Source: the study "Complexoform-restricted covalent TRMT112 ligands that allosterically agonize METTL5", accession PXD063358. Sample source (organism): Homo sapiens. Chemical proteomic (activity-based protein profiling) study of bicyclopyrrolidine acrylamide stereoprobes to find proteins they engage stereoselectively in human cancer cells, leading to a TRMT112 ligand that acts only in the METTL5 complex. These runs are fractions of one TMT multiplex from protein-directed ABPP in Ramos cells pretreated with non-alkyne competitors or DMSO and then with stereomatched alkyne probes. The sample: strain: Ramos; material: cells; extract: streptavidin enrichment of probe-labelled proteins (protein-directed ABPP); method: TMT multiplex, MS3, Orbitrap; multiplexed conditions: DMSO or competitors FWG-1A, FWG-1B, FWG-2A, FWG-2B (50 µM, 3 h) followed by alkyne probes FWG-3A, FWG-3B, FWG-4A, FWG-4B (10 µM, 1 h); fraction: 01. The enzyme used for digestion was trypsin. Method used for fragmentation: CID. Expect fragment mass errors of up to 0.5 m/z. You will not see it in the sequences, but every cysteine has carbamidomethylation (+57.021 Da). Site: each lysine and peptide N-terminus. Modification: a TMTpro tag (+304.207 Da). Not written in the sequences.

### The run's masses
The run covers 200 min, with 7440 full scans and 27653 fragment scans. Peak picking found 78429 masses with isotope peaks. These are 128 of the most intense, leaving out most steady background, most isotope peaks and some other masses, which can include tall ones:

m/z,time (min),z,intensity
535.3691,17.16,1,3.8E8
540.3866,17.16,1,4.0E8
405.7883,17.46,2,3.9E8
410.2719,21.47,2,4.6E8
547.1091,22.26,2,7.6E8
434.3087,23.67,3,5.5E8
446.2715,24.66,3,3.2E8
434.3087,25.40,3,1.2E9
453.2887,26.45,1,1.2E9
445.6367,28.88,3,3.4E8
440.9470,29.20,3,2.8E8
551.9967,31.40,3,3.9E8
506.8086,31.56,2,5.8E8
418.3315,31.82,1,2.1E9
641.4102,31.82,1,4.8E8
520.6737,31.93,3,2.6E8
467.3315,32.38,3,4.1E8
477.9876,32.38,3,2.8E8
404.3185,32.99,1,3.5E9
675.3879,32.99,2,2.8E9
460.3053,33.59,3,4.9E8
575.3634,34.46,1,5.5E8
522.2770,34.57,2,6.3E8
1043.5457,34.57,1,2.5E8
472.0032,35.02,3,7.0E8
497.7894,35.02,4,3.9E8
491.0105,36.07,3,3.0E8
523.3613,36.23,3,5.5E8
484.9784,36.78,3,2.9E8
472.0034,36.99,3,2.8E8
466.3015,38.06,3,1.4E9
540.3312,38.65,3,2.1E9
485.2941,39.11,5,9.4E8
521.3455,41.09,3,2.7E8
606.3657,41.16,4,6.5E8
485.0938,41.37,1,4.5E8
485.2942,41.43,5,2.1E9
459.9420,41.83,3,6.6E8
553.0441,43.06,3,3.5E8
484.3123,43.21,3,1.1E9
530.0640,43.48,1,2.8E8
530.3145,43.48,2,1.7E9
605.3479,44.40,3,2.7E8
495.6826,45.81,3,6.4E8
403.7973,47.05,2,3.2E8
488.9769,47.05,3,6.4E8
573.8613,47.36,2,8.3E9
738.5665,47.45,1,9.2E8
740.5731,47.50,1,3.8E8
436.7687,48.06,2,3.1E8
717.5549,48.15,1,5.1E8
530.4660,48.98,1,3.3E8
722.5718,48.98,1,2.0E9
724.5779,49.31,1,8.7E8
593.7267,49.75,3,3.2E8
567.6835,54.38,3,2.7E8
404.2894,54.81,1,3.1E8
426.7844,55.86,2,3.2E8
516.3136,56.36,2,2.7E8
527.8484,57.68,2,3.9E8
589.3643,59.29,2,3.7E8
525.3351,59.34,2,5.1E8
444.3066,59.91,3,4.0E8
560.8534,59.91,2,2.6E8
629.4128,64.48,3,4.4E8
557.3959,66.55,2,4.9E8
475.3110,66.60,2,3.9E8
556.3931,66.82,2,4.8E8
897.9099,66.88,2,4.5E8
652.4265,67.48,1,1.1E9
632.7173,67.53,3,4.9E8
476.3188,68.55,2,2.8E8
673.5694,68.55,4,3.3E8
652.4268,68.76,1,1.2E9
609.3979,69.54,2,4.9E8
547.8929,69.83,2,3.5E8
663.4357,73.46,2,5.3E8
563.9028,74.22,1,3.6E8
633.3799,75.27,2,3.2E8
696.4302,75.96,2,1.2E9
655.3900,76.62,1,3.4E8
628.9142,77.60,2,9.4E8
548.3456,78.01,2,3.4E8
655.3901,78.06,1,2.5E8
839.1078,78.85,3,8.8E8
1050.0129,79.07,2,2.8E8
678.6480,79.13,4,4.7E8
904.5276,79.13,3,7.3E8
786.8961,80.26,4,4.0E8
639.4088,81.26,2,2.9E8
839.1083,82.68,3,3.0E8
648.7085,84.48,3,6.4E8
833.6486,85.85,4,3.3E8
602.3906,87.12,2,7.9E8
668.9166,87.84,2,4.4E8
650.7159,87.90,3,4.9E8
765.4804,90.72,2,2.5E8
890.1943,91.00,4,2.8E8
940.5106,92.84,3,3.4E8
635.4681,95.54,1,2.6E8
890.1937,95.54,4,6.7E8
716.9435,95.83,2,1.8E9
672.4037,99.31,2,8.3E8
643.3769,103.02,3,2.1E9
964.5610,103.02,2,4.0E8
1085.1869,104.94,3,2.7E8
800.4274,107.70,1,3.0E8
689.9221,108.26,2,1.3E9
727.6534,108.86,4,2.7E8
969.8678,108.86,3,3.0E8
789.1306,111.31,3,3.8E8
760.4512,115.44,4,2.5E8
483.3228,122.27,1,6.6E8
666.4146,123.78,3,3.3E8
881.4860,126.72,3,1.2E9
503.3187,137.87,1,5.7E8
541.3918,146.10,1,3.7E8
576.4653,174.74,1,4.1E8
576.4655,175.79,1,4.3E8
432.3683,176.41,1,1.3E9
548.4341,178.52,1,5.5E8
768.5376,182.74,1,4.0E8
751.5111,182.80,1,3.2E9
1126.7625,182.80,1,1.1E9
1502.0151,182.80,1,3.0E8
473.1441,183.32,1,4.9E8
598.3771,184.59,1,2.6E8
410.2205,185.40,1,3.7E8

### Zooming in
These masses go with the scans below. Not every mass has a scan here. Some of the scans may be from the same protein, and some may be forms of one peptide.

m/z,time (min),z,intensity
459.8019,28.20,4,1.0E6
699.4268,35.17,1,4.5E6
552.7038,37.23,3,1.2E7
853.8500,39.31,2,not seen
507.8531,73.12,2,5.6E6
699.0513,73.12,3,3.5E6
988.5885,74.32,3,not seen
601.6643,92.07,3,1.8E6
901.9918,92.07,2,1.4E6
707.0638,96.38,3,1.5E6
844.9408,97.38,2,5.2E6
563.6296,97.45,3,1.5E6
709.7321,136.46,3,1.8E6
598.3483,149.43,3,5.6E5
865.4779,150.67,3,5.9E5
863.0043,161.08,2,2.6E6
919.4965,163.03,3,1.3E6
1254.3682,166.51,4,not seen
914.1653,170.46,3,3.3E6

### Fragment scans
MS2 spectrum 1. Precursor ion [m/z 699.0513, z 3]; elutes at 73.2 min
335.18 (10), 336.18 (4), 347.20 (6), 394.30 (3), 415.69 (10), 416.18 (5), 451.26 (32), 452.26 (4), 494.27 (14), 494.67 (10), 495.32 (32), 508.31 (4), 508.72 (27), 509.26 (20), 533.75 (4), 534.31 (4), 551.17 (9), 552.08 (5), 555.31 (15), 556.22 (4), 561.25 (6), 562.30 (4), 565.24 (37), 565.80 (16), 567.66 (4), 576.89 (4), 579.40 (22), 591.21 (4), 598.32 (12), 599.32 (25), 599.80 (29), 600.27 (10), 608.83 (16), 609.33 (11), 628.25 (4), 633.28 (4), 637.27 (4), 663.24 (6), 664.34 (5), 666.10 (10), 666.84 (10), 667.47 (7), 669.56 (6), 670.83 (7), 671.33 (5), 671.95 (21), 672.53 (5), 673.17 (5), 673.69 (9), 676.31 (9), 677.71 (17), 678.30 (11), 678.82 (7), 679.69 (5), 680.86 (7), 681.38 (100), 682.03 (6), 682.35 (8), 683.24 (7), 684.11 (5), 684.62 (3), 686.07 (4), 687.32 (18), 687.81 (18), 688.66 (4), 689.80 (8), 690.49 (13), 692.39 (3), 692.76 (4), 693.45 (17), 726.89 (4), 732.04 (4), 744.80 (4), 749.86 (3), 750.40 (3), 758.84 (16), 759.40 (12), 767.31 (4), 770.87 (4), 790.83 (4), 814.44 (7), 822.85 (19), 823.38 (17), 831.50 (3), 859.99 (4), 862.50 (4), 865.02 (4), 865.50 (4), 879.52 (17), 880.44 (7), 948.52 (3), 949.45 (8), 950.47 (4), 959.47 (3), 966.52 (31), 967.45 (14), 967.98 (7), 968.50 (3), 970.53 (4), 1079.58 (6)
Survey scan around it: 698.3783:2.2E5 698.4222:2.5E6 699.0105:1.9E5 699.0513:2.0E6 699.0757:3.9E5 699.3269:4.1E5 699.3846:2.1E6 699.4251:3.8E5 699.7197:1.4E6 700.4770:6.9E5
Fragment ions: [(451.26, "y(1)"), (579.40, "y(2)"), (693.45, "y(3)"), (879.52, "y(4)"), (966.52, "y(5)"), (1079.58, "y(6)"), (770.87, "y(9)++"), (555.31, "b(2)"), (415.69, "b(4)++"), (508.72, "b(5)++"), (565.24, "b(6)++"), (608.83, "b(7)++"), (758.84, "b(9)++"), (822.85, "b(10)++"), (862.50, "y(4)-NH3"), (599.80, "b(7)-H2O++"), (452.26, "y(1) M+1"), (556.22, "b(2) M+1"), (880.44, "y(4) M+1"), (967.45, "y(5) M+1")]
Plausible peptides: {"LHQM(+15.99)WLSWNQK": "near certain"}
From: Perilipin-3 (PLIN3, O60664)

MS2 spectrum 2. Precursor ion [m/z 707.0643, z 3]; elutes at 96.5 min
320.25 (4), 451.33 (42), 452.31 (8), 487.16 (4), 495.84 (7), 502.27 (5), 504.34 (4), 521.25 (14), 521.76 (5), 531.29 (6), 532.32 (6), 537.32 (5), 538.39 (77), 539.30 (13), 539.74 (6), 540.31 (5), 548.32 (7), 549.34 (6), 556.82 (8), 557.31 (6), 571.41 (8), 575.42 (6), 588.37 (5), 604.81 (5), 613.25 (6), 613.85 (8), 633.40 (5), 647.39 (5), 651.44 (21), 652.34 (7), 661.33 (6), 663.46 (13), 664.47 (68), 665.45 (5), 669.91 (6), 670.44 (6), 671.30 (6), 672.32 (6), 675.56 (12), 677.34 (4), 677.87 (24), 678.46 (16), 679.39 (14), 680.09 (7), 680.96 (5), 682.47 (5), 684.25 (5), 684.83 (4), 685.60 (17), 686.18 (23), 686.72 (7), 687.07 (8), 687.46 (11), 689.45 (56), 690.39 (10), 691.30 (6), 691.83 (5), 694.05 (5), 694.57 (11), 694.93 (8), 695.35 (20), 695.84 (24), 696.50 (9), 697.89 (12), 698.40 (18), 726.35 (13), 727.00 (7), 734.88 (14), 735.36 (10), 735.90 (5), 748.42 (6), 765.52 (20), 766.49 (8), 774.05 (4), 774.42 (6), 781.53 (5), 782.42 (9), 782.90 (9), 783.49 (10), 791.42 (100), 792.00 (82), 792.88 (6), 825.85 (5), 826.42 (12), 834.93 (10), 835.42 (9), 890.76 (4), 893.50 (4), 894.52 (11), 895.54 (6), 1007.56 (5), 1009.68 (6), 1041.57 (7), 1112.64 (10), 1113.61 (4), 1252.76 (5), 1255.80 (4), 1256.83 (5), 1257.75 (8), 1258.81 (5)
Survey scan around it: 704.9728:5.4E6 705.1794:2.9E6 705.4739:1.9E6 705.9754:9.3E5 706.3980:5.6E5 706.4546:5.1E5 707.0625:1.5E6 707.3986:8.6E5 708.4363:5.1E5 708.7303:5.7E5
Fragment ions: [(451.33, "y(1)"), (538.39, "y(2)"), (651.44, "y(3)"), (765.52, "y(4)"), (893.50, "y(5)"), (1007.56, "y(6)"), (894.52, "b(6)"), (1041.57, "b(7)"), (1112.64, "b(8)"), (556.82, "b(8)++"), (734.88, "b(11)++"), (791.42, "b(12)++"), (834.93, "b(13)++"), (633.40, "y(3)-H2O"), (782.42, "b(12)-H2O++"), (521.25, "b(7)++ or y(2)-NH3"), (677.87, "b(10)++ or y(9)++"), (452.31, "y(1) M+1"), (539.30, "y(2) M+1"), (652.34, "y(3) M+1"), (895.54, "b(6) M+1"), (1113.61, "b(8) M+1")]
Plausible peptides: {"GGIFSQFANQNLSK": "near certain"}
From: Zinc finger protein 136 (ZNF136, P52737)

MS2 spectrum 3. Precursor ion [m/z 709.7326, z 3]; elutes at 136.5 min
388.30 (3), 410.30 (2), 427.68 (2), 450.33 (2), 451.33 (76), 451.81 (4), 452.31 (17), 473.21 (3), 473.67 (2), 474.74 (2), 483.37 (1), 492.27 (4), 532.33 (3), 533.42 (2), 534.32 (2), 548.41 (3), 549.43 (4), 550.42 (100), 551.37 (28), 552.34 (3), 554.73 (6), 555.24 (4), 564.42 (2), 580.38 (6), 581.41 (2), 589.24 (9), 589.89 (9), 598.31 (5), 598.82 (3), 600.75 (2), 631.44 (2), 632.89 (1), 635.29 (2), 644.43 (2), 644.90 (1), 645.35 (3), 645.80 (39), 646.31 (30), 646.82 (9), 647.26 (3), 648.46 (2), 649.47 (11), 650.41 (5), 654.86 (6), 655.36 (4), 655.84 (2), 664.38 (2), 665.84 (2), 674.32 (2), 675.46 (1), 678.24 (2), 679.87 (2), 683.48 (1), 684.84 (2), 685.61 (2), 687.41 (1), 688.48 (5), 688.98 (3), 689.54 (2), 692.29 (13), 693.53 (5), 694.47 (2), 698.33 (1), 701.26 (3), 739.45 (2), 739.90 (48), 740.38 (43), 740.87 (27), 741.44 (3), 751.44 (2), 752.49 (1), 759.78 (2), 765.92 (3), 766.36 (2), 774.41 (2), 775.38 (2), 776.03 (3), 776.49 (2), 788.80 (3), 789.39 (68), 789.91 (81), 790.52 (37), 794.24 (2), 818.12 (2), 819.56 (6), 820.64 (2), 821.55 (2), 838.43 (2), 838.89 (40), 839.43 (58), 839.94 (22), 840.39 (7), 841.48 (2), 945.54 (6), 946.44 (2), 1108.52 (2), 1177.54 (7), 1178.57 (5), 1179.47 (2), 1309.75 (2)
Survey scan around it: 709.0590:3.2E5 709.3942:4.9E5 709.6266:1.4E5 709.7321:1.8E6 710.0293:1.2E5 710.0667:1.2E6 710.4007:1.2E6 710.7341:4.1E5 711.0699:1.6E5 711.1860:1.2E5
Fragment ions: [(451.33, "y(1)"), (550.42, "y(2)"), (649.47, "y(3)"), (819.56, "y(5)"), (410.30, "y(5)++"), (945.54, "b(5)"), (1108.52, "b(6)"), (554.73, "b(6)++"), (598.31, "b(7)++"), (654.86, "b(8)++"), (739.90, "b(10)++"), (789.39, "b(11)++"), (839.43, "b(12)++"), (688.48, "y(4)-H2O"), (1177.54, "b(7)-H2O"), (589.24, "b(7)-H2O++"), (645.80, "b(8)-H2O++"), (551.37, "y(2) M+1"), (650.41, "y(3) M+1"), (820.64, "y(5) M+1"), (946.44, "b(5) M+1"), (1178.57, "b(7)-H2O M+1")]
Plausible peptides: {"M(+15.99)SFCVYSILGVVK": "near certain"}
From: Exportin-5 (XPO5, Q9HAV4)

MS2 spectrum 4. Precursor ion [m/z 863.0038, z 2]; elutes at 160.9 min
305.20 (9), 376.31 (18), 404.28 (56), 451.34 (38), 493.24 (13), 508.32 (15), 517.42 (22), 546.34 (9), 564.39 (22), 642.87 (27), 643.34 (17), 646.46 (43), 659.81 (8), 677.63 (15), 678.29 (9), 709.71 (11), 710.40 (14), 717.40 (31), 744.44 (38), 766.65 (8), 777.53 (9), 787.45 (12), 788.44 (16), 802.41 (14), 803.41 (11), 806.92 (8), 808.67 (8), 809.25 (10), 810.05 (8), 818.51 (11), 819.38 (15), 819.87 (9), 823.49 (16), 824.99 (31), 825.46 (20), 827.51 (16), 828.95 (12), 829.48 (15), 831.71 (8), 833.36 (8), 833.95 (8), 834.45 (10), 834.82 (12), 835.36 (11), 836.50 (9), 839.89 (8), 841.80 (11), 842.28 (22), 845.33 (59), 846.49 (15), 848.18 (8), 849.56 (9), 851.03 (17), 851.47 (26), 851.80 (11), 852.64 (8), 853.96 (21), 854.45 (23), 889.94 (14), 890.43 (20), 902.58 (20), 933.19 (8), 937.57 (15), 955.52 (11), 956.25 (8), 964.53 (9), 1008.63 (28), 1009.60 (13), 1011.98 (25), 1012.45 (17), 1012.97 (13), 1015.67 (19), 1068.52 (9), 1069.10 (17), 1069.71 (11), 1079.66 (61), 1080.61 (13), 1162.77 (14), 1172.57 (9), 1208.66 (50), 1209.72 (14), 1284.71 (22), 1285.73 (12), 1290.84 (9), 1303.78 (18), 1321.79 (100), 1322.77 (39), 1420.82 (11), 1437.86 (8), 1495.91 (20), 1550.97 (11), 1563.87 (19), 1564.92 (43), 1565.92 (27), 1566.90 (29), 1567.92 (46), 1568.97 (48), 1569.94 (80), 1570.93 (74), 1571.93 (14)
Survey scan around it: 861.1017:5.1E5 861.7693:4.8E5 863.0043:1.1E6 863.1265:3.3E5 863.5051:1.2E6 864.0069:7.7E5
Fragment ions: [(710.40, "y(5)"), (823.49, "y(6)"), (937.57, "y(7)"), (1008.63, "y(8)"), (1079.66, "y(9)"), (1208.66, "y(10)"), (1321.79, "y(11)"), (404.28, "b(1)"), (517.42, "b(2)"), (646.46, "b(3)"), (717.40, "b(4)"), (788.44, "b(5)"), (902.58, "b(6)"), (1015.67, "b(7)"), (1162.77, "b(8)"), (1290.84, "b(9)"), (1437.86, "b(10)"), (1550.97, "b(11)"), (546.34, "y(4)-NH3"), (1303.78, "y(11)-H2O"), (1420.82, "b(10)-NH3"), (376.31, "a(1)"), (853.96, "parent-H2O++"), (1009.60, "y(8) M+1"), (1080.61, "y(9) M+1"), (1209.72, "y(10) M+1"), (1322.77, "y(11) M+1")]
Plausible peptides: {"VLEAANLFQFLR": "near certain"}
From: Kelch-like protein 6 (KLHL6, Q8WZ60)

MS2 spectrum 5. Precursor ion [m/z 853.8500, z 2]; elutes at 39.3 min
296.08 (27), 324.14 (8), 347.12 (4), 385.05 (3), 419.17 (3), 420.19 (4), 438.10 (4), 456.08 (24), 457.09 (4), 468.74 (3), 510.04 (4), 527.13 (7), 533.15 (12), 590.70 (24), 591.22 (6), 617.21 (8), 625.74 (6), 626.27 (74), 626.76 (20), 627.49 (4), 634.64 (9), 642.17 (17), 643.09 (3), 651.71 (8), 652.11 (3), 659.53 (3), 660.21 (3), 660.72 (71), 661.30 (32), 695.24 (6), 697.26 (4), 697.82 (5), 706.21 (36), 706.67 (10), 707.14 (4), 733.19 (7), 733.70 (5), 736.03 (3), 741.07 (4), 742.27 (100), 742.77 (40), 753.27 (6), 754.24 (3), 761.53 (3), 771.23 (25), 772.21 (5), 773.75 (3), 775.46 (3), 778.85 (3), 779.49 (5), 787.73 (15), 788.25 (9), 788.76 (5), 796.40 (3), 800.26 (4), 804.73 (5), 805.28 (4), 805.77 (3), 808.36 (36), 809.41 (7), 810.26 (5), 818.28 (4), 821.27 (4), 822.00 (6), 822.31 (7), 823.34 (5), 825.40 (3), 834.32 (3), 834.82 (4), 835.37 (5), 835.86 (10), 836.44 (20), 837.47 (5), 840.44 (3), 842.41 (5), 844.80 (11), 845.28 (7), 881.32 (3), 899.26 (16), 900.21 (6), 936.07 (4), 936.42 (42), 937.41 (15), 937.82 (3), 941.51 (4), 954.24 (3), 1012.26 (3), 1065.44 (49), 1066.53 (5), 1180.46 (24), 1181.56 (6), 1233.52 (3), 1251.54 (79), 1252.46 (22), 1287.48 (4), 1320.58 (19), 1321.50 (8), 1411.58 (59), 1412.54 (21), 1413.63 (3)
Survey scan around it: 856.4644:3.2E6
Fragment ions: [(296.08, "y(2)"), (456.08, "y(3)"), (527.13, "y(4)"), (642.17, "y(5)"), (771.23, "y(6)"), (899.26, "y(7)"), (1287.48, "y(10)"), (420.19, "b(1)"), (695.24, "b(3)"), (808.36, "b(4)"), (936.42, "b(5)"), (1065.44, "b(6)"), (1180.46, "b(7)"), (1251.54, "b(8)"), (1411.58, "b(9)"), (438.10, "y(3)-H2O"), (753.27, "y(6)-H2O"), (881.32, "y(7)-H2O"), (1233.52, "b(8)-H2O"), (844.80, "parent-H2O++"), (457.09, "y(3) M+1"), (643.09, "y(5) M+1"), (772.21, "y(6) M+1"), (809.41, "b(4) M+1"), (900.21, "y(7) M+1"), (937.41, "b(5) M+1"), (1066.53, "b(6) M+1"), (1181.56, "b(7) M+1"), (1252.46, "b(8) M+1"), (1412.54, "b(9) M+1")]
Plausible peptides: {"DCDLQEDACYN": "near certain"}
From: CCHC-type zinc finger nucleic acid binding protein (CNBP, P62633)

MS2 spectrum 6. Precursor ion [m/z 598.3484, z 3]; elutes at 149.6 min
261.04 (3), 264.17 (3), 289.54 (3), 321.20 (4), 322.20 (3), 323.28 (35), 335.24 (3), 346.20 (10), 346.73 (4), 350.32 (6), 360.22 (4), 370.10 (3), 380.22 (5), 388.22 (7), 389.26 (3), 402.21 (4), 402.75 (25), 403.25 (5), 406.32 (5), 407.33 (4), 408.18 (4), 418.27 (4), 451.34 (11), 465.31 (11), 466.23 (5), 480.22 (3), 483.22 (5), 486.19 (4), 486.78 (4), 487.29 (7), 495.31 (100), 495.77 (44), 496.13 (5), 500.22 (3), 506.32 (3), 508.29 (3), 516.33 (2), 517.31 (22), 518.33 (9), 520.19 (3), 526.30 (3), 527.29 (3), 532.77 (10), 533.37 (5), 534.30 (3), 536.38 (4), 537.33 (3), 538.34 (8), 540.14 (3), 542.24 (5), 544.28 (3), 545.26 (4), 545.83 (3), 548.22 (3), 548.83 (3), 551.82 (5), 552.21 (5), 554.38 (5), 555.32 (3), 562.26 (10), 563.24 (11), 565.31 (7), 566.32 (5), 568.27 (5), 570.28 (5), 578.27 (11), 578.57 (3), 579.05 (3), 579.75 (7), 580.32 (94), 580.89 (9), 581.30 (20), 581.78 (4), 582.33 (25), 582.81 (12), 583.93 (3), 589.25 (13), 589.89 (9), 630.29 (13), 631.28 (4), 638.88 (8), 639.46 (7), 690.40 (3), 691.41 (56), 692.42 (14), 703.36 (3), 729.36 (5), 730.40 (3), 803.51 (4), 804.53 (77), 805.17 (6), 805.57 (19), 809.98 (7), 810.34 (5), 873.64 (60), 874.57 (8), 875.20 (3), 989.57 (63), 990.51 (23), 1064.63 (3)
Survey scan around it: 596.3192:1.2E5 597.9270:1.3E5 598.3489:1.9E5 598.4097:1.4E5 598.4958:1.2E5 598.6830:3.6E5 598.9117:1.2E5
Fragment ions: [(388.22, "y(3)"), (517.31, "y(4)"), (630.29, "y(5)"), (729.36, "y(6)"), (989.57, "y(8)"), (495.31, "y(8)++"), (551.82, "y(9)++"), (418.27, "b(1)"), (578.27, "b(2)"), (691.41, "b(3)"), (346.20, "b(3)++"), (804.53, "b(4)"), (402.75, "b(4)++"), (451.34, "b(5)++"), (1064.63, "b(6)"), (532.77, "b(6)++"), (582.33, "b(7)++"), (638.88, "b(8)++"), (518.33, "y(4) M+1"), (631.28, "y(5) M+1"), (692.42, "b(3) M+1"), (730.40, "y(6) M+1"), (990.51, "y(8) M+1")]
Plausible peptides: {"LCLLPYVLENVR": "near certain"}
From: Kelch-like protein 6 (KLHL6, Q8WZ60)

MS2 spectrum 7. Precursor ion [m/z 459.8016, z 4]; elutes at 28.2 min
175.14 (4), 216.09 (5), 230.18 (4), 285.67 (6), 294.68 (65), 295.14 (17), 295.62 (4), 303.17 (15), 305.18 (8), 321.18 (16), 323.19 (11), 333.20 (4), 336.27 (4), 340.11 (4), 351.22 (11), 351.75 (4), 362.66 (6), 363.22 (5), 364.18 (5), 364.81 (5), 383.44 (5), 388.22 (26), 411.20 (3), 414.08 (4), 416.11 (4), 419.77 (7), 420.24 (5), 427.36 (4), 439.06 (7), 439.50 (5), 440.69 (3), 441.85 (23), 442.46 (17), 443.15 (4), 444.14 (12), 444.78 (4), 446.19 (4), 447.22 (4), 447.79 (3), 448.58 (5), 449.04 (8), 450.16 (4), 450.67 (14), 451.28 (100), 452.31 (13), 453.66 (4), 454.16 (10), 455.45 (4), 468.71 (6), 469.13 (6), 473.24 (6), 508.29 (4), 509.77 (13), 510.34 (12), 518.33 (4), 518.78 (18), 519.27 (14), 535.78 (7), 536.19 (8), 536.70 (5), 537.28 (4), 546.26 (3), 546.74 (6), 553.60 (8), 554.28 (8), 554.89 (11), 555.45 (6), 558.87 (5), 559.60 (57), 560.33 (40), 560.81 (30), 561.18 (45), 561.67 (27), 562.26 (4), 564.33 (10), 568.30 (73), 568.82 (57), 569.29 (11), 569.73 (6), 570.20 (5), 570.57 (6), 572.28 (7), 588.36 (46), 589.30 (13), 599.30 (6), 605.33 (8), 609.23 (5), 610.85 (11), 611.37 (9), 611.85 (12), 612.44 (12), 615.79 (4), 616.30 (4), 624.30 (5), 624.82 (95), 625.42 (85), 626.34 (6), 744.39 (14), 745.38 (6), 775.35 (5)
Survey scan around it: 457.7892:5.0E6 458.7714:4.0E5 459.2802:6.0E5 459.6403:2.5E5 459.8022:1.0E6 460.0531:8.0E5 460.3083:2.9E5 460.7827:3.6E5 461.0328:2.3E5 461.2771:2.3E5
Fragment ions: [(451.28, "y(1)"), (588.36, "y(2)"), (294.68, "y(2)++"), (351.22, "y(3)++"), (518.78, "b(4)++"), (568.30, "b(5)++"), (624.82, "b(6)++"), (559.60, "b(5)-H2O++"), (452.31, "y(1) M+1"), (589.30, "y(2) M+1")]
Plausible peptides: {"KTPTVIHK": "very likely"}
From: GTP-binding protein 4 (GTPBP4, Q9BZE4)

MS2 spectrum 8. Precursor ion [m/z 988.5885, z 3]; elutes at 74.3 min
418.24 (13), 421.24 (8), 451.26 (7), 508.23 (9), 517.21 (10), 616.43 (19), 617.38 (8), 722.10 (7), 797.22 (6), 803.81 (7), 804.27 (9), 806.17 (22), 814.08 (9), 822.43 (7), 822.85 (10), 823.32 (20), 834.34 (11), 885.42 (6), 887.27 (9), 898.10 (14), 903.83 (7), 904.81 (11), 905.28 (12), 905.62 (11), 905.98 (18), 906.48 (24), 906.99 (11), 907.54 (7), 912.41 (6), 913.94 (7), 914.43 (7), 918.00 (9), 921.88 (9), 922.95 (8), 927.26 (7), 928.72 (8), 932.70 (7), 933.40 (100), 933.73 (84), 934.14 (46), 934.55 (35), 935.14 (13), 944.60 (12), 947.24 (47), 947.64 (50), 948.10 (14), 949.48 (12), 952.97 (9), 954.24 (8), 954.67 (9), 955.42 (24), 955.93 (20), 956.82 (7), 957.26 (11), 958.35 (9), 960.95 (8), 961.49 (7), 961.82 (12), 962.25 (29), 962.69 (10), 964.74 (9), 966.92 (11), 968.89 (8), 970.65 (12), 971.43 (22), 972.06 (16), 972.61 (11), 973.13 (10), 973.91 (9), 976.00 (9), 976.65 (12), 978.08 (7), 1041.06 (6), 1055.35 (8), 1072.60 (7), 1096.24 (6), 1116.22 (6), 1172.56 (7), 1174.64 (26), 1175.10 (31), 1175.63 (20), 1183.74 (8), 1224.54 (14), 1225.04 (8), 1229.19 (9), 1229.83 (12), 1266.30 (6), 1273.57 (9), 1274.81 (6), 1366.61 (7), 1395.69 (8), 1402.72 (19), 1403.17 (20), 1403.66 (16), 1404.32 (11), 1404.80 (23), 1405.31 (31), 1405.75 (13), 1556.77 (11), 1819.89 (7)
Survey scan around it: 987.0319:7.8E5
Fragment ions: none
Plausible peptides: none found

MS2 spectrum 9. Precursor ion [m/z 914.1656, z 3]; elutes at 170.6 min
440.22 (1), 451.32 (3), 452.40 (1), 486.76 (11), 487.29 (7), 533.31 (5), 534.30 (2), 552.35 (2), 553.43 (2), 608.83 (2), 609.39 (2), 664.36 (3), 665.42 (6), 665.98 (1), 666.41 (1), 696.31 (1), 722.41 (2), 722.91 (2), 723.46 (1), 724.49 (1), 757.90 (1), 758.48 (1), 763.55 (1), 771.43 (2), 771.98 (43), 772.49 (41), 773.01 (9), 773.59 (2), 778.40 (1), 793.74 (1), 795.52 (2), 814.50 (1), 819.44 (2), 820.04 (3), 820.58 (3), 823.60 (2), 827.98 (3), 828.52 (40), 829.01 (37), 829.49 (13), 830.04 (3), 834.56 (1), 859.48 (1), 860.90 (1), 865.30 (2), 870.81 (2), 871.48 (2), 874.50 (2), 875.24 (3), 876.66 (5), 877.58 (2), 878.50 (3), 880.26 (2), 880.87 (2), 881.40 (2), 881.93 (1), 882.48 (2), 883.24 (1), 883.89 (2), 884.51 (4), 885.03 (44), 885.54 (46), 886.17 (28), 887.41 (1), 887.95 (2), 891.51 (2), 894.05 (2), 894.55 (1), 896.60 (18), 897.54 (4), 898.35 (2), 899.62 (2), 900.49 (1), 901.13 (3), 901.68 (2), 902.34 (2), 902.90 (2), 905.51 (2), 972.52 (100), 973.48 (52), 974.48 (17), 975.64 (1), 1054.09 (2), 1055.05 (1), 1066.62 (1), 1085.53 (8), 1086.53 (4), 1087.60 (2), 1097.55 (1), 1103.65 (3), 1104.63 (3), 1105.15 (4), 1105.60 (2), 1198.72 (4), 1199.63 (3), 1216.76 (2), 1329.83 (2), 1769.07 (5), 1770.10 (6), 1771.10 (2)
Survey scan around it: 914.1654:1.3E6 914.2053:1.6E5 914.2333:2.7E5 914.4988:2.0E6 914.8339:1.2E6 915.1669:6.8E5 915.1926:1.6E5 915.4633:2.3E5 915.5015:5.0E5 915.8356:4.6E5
Fragment ions: [(533.31, "y(4)"), (664.36, "y(5)"), (972.52, "y(8)"), (486.76, "y(8)++"), (1085.53, "y(9)"), (1103.65, "b(8)"), (1216.76, "b(9)"), (1329.83, "b(10)"), (722.41, "b(11)++"), (771.98, "b(12)++"), (828.52, "b(13)++"), (1769.07, "b(14)"), (885.03, "b(14)++"), (1104.63, "b(18)++"), (534.30, "y(4) M+1"), (973.48, "y(8) M+1"), (1086.53, "y(9) M+1"), (1770.10, "b(14) M+1")]
Plausible peptides: {"ADTNLGNILLNVLIPPNMPCTR": "near certain"}
From: Nuclear pore complex protein Nup50 (NUP50, Q9UKX7)

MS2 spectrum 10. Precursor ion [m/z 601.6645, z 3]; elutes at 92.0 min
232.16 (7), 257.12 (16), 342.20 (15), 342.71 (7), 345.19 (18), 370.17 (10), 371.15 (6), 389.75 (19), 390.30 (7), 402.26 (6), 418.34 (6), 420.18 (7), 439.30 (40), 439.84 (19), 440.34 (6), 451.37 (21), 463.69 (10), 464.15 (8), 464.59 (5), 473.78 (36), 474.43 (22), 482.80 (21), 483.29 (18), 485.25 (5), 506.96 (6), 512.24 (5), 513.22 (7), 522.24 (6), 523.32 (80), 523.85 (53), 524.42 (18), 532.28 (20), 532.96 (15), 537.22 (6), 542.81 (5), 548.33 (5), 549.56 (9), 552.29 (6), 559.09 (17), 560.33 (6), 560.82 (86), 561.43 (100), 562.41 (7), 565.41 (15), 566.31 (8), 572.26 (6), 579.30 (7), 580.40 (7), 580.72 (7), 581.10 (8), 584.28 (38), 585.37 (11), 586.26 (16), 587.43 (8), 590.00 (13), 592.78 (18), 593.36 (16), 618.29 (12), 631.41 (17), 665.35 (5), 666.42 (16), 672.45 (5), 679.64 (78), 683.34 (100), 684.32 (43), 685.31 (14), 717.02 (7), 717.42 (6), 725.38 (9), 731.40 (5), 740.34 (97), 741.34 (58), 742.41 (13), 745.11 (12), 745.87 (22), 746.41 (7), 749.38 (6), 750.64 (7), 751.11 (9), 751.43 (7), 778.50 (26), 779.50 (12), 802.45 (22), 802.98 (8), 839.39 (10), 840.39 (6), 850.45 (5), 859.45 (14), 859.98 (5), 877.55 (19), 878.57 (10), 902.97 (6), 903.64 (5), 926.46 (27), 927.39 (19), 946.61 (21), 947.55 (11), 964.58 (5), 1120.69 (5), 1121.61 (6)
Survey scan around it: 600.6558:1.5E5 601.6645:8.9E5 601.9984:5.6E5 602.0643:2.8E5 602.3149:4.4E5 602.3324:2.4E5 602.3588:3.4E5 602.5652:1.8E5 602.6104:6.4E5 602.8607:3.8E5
Fragment ions: [(485.25, "y(3)"), (586.26, "y(4)"), (683.34, "y(5)"), (342.20, "y(5)++"), (740.34, "y(6)"), (839.39, "y(7)"), (420.18, "y(7)++"), (926.46, "y(8)"), (463.69, "y(8)++"), (513.22, "y(9)++"), (418.34, "b(1)"), (631.41, "b(3)"), (778.50, "b(4)"), (877.55, "b(5)"), (439.30, "b(5)++"), (964.58, "b(6)"), (482.80, "b(6)++"), (532.28, "b(7)++"), (1120.69, "b(8)"), (560.82, "b(8)++"), (665.35, "y(5)-H2O"), (859.45, "b(5)-H2O"), (946.61, "b(6)-H2O"), (473.78, "b(6)-H2O++"), (523.32, "b(7)-H2O++"), (390.30, "a(1)"), (587.43, "y(4) M+1"), (684.32, "y(5) M+1"), (741.34, "y(6) M+1"), (779.50, "b(4) M+1"), (840.39, "y(7) M+1"), (878.57, "b(5) M+1"), (927.39, "y(8) M+1"), (947.55, "b(6)-H2O M+1")]
Plausible peptides: {"IVNFVSVGPTYM(+15.99)R": "near certain"}
From: Interleukin-4 receptor subunit alpha (IL4R, P24394)

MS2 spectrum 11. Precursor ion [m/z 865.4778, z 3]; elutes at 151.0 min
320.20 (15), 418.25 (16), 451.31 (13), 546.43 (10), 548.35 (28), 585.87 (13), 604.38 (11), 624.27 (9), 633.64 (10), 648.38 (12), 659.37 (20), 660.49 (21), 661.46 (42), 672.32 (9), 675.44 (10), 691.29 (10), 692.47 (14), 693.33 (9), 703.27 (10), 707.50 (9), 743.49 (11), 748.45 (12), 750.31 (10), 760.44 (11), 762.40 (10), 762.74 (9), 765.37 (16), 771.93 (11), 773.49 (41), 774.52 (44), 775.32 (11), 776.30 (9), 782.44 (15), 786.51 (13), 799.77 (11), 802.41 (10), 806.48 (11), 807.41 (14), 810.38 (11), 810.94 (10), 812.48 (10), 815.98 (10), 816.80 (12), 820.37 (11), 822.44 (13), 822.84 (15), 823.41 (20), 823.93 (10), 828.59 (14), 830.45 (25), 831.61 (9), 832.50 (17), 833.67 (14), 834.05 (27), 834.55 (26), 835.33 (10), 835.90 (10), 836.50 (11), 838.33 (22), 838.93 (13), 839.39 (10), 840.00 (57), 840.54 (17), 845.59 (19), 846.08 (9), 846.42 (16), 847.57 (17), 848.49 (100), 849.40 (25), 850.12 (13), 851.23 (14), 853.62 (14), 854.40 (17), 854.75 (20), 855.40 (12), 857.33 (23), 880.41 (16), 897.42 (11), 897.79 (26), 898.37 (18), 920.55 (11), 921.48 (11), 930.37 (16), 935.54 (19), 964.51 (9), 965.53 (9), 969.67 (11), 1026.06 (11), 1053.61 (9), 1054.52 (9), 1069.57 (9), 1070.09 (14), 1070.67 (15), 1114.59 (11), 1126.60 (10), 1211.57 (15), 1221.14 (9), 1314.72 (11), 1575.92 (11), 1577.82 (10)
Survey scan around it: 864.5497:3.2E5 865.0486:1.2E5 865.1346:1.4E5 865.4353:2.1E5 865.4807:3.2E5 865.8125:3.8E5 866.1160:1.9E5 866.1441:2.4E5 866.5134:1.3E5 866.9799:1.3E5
Fragment ions: [(692.47, "y(6)"), (806.48, "y(8)"), (920.55, "y(9)"), (546.43, "b(2)"), (659.37, "b(3)"), (773.49, "b(4)"), (1069.57, "b(7)"), (675.44, "y(6)-NH3")]
Plausible peptides: {"QLLNPAQVFDLMNGGPHLGLR": "very likely"}
From: Isoform 2 of Diacylglycerol kinase eta (DGKH, Q86XP1-2) (or a close relative)

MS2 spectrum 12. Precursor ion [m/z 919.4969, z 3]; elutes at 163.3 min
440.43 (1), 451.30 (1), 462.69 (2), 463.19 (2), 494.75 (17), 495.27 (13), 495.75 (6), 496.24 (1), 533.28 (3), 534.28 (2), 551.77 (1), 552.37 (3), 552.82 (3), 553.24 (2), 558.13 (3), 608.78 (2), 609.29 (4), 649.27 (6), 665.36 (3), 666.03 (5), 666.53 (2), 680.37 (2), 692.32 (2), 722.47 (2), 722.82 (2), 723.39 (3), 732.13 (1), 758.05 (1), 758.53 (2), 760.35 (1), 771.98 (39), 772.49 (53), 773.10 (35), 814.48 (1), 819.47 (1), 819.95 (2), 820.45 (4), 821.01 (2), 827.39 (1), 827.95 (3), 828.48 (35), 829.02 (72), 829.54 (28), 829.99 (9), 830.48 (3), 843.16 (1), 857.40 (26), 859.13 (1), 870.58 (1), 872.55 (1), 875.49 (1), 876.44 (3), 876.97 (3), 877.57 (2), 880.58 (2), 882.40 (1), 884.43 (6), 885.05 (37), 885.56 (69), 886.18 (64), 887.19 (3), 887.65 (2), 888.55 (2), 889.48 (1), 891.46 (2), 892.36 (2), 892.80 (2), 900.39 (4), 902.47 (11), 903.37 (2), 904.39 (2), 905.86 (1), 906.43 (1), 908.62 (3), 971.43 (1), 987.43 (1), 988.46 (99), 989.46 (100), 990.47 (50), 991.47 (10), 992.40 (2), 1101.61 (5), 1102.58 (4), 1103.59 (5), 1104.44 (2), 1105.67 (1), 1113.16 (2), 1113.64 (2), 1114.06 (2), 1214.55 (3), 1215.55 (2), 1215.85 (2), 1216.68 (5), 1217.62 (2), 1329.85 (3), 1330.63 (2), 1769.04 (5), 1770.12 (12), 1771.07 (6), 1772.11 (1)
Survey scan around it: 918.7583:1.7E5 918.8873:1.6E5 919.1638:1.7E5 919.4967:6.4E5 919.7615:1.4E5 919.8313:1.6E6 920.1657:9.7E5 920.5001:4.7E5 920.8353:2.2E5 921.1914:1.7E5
Against scan 9, the neutral mass is about 15.99 Da heavier. Shared peaks include scan 9's b(8), b(9), b(10), b(12)++, b(13)++, b(14), b(14)++ and y(4). Moved by the same mass, divided by the ion's charge: that scan's y(5) to 680.37, y(8) to 988.46, y(8)++ to 494.75, y(9) to 1101.61.
Fragment ions: [(533.28, "y(4)"), (680.37, "y(5)"), (988.46, "y(8)"), (494.75, "y(8)++"), (1101.61, "y(9)"), (1214.55, "y(10)"), (876.44, "b(6)"), (1103.59, "b(8)"), (1216.68, "b(9)"), (1329.85, "b(10)"), (771.98, "b(12)++"), (828.48, "b(13)++"), (1769.04, "b(14)"), (885.05, "b(14)++"), (1104.44, "b(8) M+1"), (1215.55, "y(10) M+1"), (1217.62, "b(9) M+1")]
Plausible peptides: {"ADTNLGNILLNVLIPPNM(+15.99)PCTR": "near certain"}
From: Nuclear pore complex protein Nup50 (NUP50, Q9UKX7)

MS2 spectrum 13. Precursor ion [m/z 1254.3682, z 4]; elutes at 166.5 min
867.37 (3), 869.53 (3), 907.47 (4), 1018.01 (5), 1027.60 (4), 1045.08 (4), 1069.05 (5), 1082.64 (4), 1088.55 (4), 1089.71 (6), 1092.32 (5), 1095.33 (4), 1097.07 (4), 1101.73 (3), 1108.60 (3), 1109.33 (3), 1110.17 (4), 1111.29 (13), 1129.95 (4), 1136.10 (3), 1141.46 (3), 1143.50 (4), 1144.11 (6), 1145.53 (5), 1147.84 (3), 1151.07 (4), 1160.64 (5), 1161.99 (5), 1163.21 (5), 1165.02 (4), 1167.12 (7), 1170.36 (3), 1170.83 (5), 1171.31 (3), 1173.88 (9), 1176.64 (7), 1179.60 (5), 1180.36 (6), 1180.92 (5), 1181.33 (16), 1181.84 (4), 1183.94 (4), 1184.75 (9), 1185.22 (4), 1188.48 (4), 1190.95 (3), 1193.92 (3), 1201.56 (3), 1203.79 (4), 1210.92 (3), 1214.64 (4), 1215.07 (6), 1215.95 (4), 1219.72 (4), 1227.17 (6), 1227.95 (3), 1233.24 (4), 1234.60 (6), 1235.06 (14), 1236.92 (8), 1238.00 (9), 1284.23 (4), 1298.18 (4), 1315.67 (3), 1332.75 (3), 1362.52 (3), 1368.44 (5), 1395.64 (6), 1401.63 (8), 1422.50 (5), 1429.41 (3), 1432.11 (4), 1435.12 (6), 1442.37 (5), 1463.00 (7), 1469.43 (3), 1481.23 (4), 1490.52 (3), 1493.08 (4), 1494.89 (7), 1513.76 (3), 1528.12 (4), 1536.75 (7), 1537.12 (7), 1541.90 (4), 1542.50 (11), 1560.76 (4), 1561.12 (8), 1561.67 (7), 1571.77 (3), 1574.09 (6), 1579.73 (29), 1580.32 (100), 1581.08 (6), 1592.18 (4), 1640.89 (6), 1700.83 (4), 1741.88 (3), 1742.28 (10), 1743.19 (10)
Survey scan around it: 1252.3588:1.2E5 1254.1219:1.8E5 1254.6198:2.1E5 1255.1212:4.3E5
Fragment ions: none
Plausible peptides: no peptide assigned

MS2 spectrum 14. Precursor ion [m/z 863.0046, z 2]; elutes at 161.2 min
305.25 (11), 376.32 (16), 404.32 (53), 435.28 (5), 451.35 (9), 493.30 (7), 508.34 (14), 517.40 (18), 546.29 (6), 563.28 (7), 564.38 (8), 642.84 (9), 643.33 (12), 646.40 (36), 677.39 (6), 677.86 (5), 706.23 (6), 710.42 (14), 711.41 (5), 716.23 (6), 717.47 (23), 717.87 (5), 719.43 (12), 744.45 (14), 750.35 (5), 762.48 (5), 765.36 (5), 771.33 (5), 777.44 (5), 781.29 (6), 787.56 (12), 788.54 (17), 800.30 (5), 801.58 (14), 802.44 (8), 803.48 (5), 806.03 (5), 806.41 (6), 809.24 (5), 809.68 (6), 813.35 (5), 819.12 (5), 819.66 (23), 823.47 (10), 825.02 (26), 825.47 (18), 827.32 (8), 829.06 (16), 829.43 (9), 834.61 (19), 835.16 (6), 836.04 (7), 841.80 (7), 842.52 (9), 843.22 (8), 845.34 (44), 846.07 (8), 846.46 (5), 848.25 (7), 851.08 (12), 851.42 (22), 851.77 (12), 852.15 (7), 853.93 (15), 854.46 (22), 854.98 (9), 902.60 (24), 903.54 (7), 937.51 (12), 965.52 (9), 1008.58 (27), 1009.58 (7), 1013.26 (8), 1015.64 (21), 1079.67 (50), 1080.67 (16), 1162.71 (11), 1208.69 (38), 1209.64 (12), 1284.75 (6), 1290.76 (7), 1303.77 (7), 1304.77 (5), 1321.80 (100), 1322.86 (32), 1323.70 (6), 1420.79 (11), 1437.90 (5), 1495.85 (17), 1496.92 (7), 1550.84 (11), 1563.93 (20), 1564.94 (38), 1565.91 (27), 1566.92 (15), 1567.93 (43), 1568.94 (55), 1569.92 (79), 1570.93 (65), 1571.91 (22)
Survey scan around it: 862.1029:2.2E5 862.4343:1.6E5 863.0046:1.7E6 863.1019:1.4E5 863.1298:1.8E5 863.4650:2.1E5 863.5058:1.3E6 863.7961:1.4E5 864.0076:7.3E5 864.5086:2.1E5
Same precursor as scan 4 and at about the same time. Shared peaks include that scan's b(11), y(5), y(6), y(7), y(8), y(9), y(10) and y(11).
Fragment ions: [(435.28, "y(3)"), (563.28, "y(4)"), (710.42, "y(5)"), (823.47, "y(6)"), (937.51, "y(7)"), (1008.58, "y(8)"), (1079.67, "y(9)"), (1208.69, "y(10)"), (1321.80, "y(11)"), (404.32, "b(1)"), (517.40, "b(2)"), (646.40, "b(3)"), (717.47, "b(4)"), (788.54, "b(5)"), (902.60, "b(6)"), (1015.64, "b(7)"), (1162.71, "b(8)"), (1290.76, "b(9)"), (1437.90, "b(10)"), (1550.84, "b(11)"), (546.29, "y(4)-NH3"), (806.41, "y(6)-NH3"), (1303.77, "y(11)-H2O"), (1420.79, "b(10)-NH3"), (376.32, "a(1)"), (853.93, "parent-H2O++"), (711.41, "y(5) M+1"), (903.54, "b(6) M+1"), (1009.58, "y(8) M+1"), (1080.67, "y(9) M+1"), (1209.64, "y(10) M+1"), (1322.86, "y(11) M+1")]
Plausible peptides: {"VLEAANLFQFLR": "near certain"}
From: Kelch-like protein 6 (KLHL6, Q8WZ60)

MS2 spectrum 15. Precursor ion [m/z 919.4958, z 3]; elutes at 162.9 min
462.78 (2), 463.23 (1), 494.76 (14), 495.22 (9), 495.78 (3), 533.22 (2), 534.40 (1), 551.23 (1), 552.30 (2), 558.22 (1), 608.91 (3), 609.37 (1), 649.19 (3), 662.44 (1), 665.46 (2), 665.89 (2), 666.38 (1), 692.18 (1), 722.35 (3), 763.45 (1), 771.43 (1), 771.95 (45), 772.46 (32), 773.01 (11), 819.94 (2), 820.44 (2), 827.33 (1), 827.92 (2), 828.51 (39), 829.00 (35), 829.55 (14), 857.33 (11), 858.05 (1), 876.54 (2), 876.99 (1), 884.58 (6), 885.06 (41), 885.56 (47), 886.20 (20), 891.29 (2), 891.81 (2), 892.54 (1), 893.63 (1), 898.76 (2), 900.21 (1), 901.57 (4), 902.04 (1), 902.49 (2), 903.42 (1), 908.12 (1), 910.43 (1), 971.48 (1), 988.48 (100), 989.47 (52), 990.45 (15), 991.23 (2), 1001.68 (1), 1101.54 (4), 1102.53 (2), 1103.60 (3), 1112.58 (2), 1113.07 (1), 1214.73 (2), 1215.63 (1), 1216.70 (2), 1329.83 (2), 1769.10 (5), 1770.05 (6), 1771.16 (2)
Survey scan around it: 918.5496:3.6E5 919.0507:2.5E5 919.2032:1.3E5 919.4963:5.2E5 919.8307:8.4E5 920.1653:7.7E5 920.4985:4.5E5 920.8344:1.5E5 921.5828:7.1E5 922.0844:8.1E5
The same precursor as scan 12 and at about the same time. The peaks in common include that scan's b(12)++, b(13)++, b(14), b(14)++, y(8), y(8)++, y(9) and y(10).
Fragment ions: [(988.48, "y(8)"), (494.76, "y(8)++"), (1101.54, "y(9)"), (1214.73, "y(10)"), (827.92, "y(14)++"), (876.54, "b(6)"), (1103.60, "b(8)"), (552.30, "b(8)++"), (608.91, "b(9)++"), (722.35, "b(11)++"), (771.95, "b(12)++"), (828.51, "b(13)++"), (1769.10, "b(14)"), (885.06, "b(14)++"), (989.47, "y(8) M+1"), (1102.53, "y(9) M+1"), (1215.63, "y(10) M+1"), (1770.05, "b(14) M+1")]
Plausible peptides: {"ADTNLGNILLNVLIPPNM(+15.99)PCTR": "near certain"}
From: Nuclear pore complex protein Nup50 (NUP50, Q9UKX7)

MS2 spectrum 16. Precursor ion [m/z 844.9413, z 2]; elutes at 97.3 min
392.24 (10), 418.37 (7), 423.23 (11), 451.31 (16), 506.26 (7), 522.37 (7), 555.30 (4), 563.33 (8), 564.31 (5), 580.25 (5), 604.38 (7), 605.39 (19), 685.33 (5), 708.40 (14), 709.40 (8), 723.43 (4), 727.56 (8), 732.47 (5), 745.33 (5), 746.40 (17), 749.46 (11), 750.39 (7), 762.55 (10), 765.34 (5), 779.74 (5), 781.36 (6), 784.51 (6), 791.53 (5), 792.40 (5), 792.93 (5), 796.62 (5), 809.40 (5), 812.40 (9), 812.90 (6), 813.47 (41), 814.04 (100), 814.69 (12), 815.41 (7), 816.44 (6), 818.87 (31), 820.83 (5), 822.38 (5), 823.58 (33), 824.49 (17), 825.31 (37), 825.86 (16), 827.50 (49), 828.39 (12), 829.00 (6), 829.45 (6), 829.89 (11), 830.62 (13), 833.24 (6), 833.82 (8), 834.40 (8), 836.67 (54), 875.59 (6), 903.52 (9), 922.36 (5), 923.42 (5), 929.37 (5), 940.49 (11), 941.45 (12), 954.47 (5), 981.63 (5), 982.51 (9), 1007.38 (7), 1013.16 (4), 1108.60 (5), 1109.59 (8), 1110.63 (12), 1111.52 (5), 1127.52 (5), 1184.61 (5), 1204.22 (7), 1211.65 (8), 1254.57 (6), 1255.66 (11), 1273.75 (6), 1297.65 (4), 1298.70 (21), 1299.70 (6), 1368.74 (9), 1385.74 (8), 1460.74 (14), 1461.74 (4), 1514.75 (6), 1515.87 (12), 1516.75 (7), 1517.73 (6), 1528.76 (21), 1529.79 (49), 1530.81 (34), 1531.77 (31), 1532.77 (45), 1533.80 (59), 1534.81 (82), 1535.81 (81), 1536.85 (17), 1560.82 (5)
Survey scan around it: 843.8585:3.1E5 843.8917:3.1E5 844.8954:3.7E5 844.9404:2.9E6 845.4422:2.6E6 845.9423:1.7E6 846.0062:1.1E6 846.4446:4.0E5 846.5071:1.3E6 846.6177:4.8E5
Fragment ions: [(506.26, "y(4)"), (563.33, "y(5)"), (749.46, "y(6)"), (981.63, "y(8)"), (555.30, "y(9)++"), (1297.65, "y(11)"), (392.24, "b(1)"), (580.25, "b(3)"), (708.40, "b(4)"), (940.49, "b(6)"), (1254.57, "b(9)"), (1514.75, "b(11)"), (732.47, "y(6)-NH3"), (822.38, "b(5)-NH3"), (922.36, "b(6)-H2O"), (923.42, "b(6)-NH3"), (1108.60, "b(7)-H2O"), (451.31, "a(2)"), (709.40, "b(4) M+1"), (750.39, "y(6) M+1")]
Plausible peptides: {"SSTQMTWGALFR": "very likely"}
From: Exportin-5 (XPO5, Q9HAV4)

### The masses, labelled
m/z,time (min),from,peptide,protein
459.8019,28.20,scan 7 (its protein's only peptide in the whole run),KTPTVIHK,GTPBP4 (rests on one peptide)
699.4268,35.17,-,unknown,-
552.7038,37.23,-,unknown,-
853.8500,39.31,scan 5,DCDLQEDACYN,CNBP
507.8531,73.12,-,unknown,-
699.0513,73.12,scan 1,LHQM(+15.99)WLSWNQK,PLIN3
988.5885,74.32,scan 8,unknown,-
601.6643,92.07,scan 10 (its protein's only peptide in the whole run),IVNFVSVGPTYM(+15.99)R,IL4R (rests on one peptide)
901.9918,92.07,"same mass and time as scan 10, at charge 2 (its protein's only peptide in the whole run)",IVNFVSVGPTYM(+15.99)R,IL4R (rests on one peptide)
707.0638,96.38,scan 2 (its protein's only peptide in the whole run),GGIFSQFANQNLSK,ZNF136 (rests on one peptide)
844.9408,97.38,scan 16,SSTQMTWGALFR,XPO5
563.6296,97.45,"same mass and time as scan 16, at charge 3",SSTQMTWGALFR,XPO5
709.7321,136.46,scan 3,M(+15.99)SFCVYSILGVVK,XPO5
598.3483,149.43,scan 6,LCLLPYVLENVR,KLHL6
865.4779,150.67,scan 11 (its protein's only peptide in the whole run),QLLNPAQVFDLMNGGPHLGLR,DGKH (or a close relative) (rests on one peptide)
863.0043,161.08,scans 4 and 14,VLEAANLFQFLR,KLHL6
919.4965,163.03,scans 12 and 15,ADTNLGNILLNVLIPPNM(+15.99)PCTR,NUP50
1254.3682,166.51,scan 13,unknown,-
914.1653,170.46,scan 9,ADTNLGNILLNVLIPPNMPCTR,NUP50

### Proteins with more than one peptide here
- Scans 3 and 16: 2 peptides of Exportin-5 (XPO5, Q9HAV4). These scans cover residues 369-380 and 721-733 of its 1204 residues.
- Scans 4, 6 and 14: 2 peptides of Kelch-like protein 6 (KLHL6, Q8WZ60). These scans cover residues 145-156 and 251-262 of its 621 residues.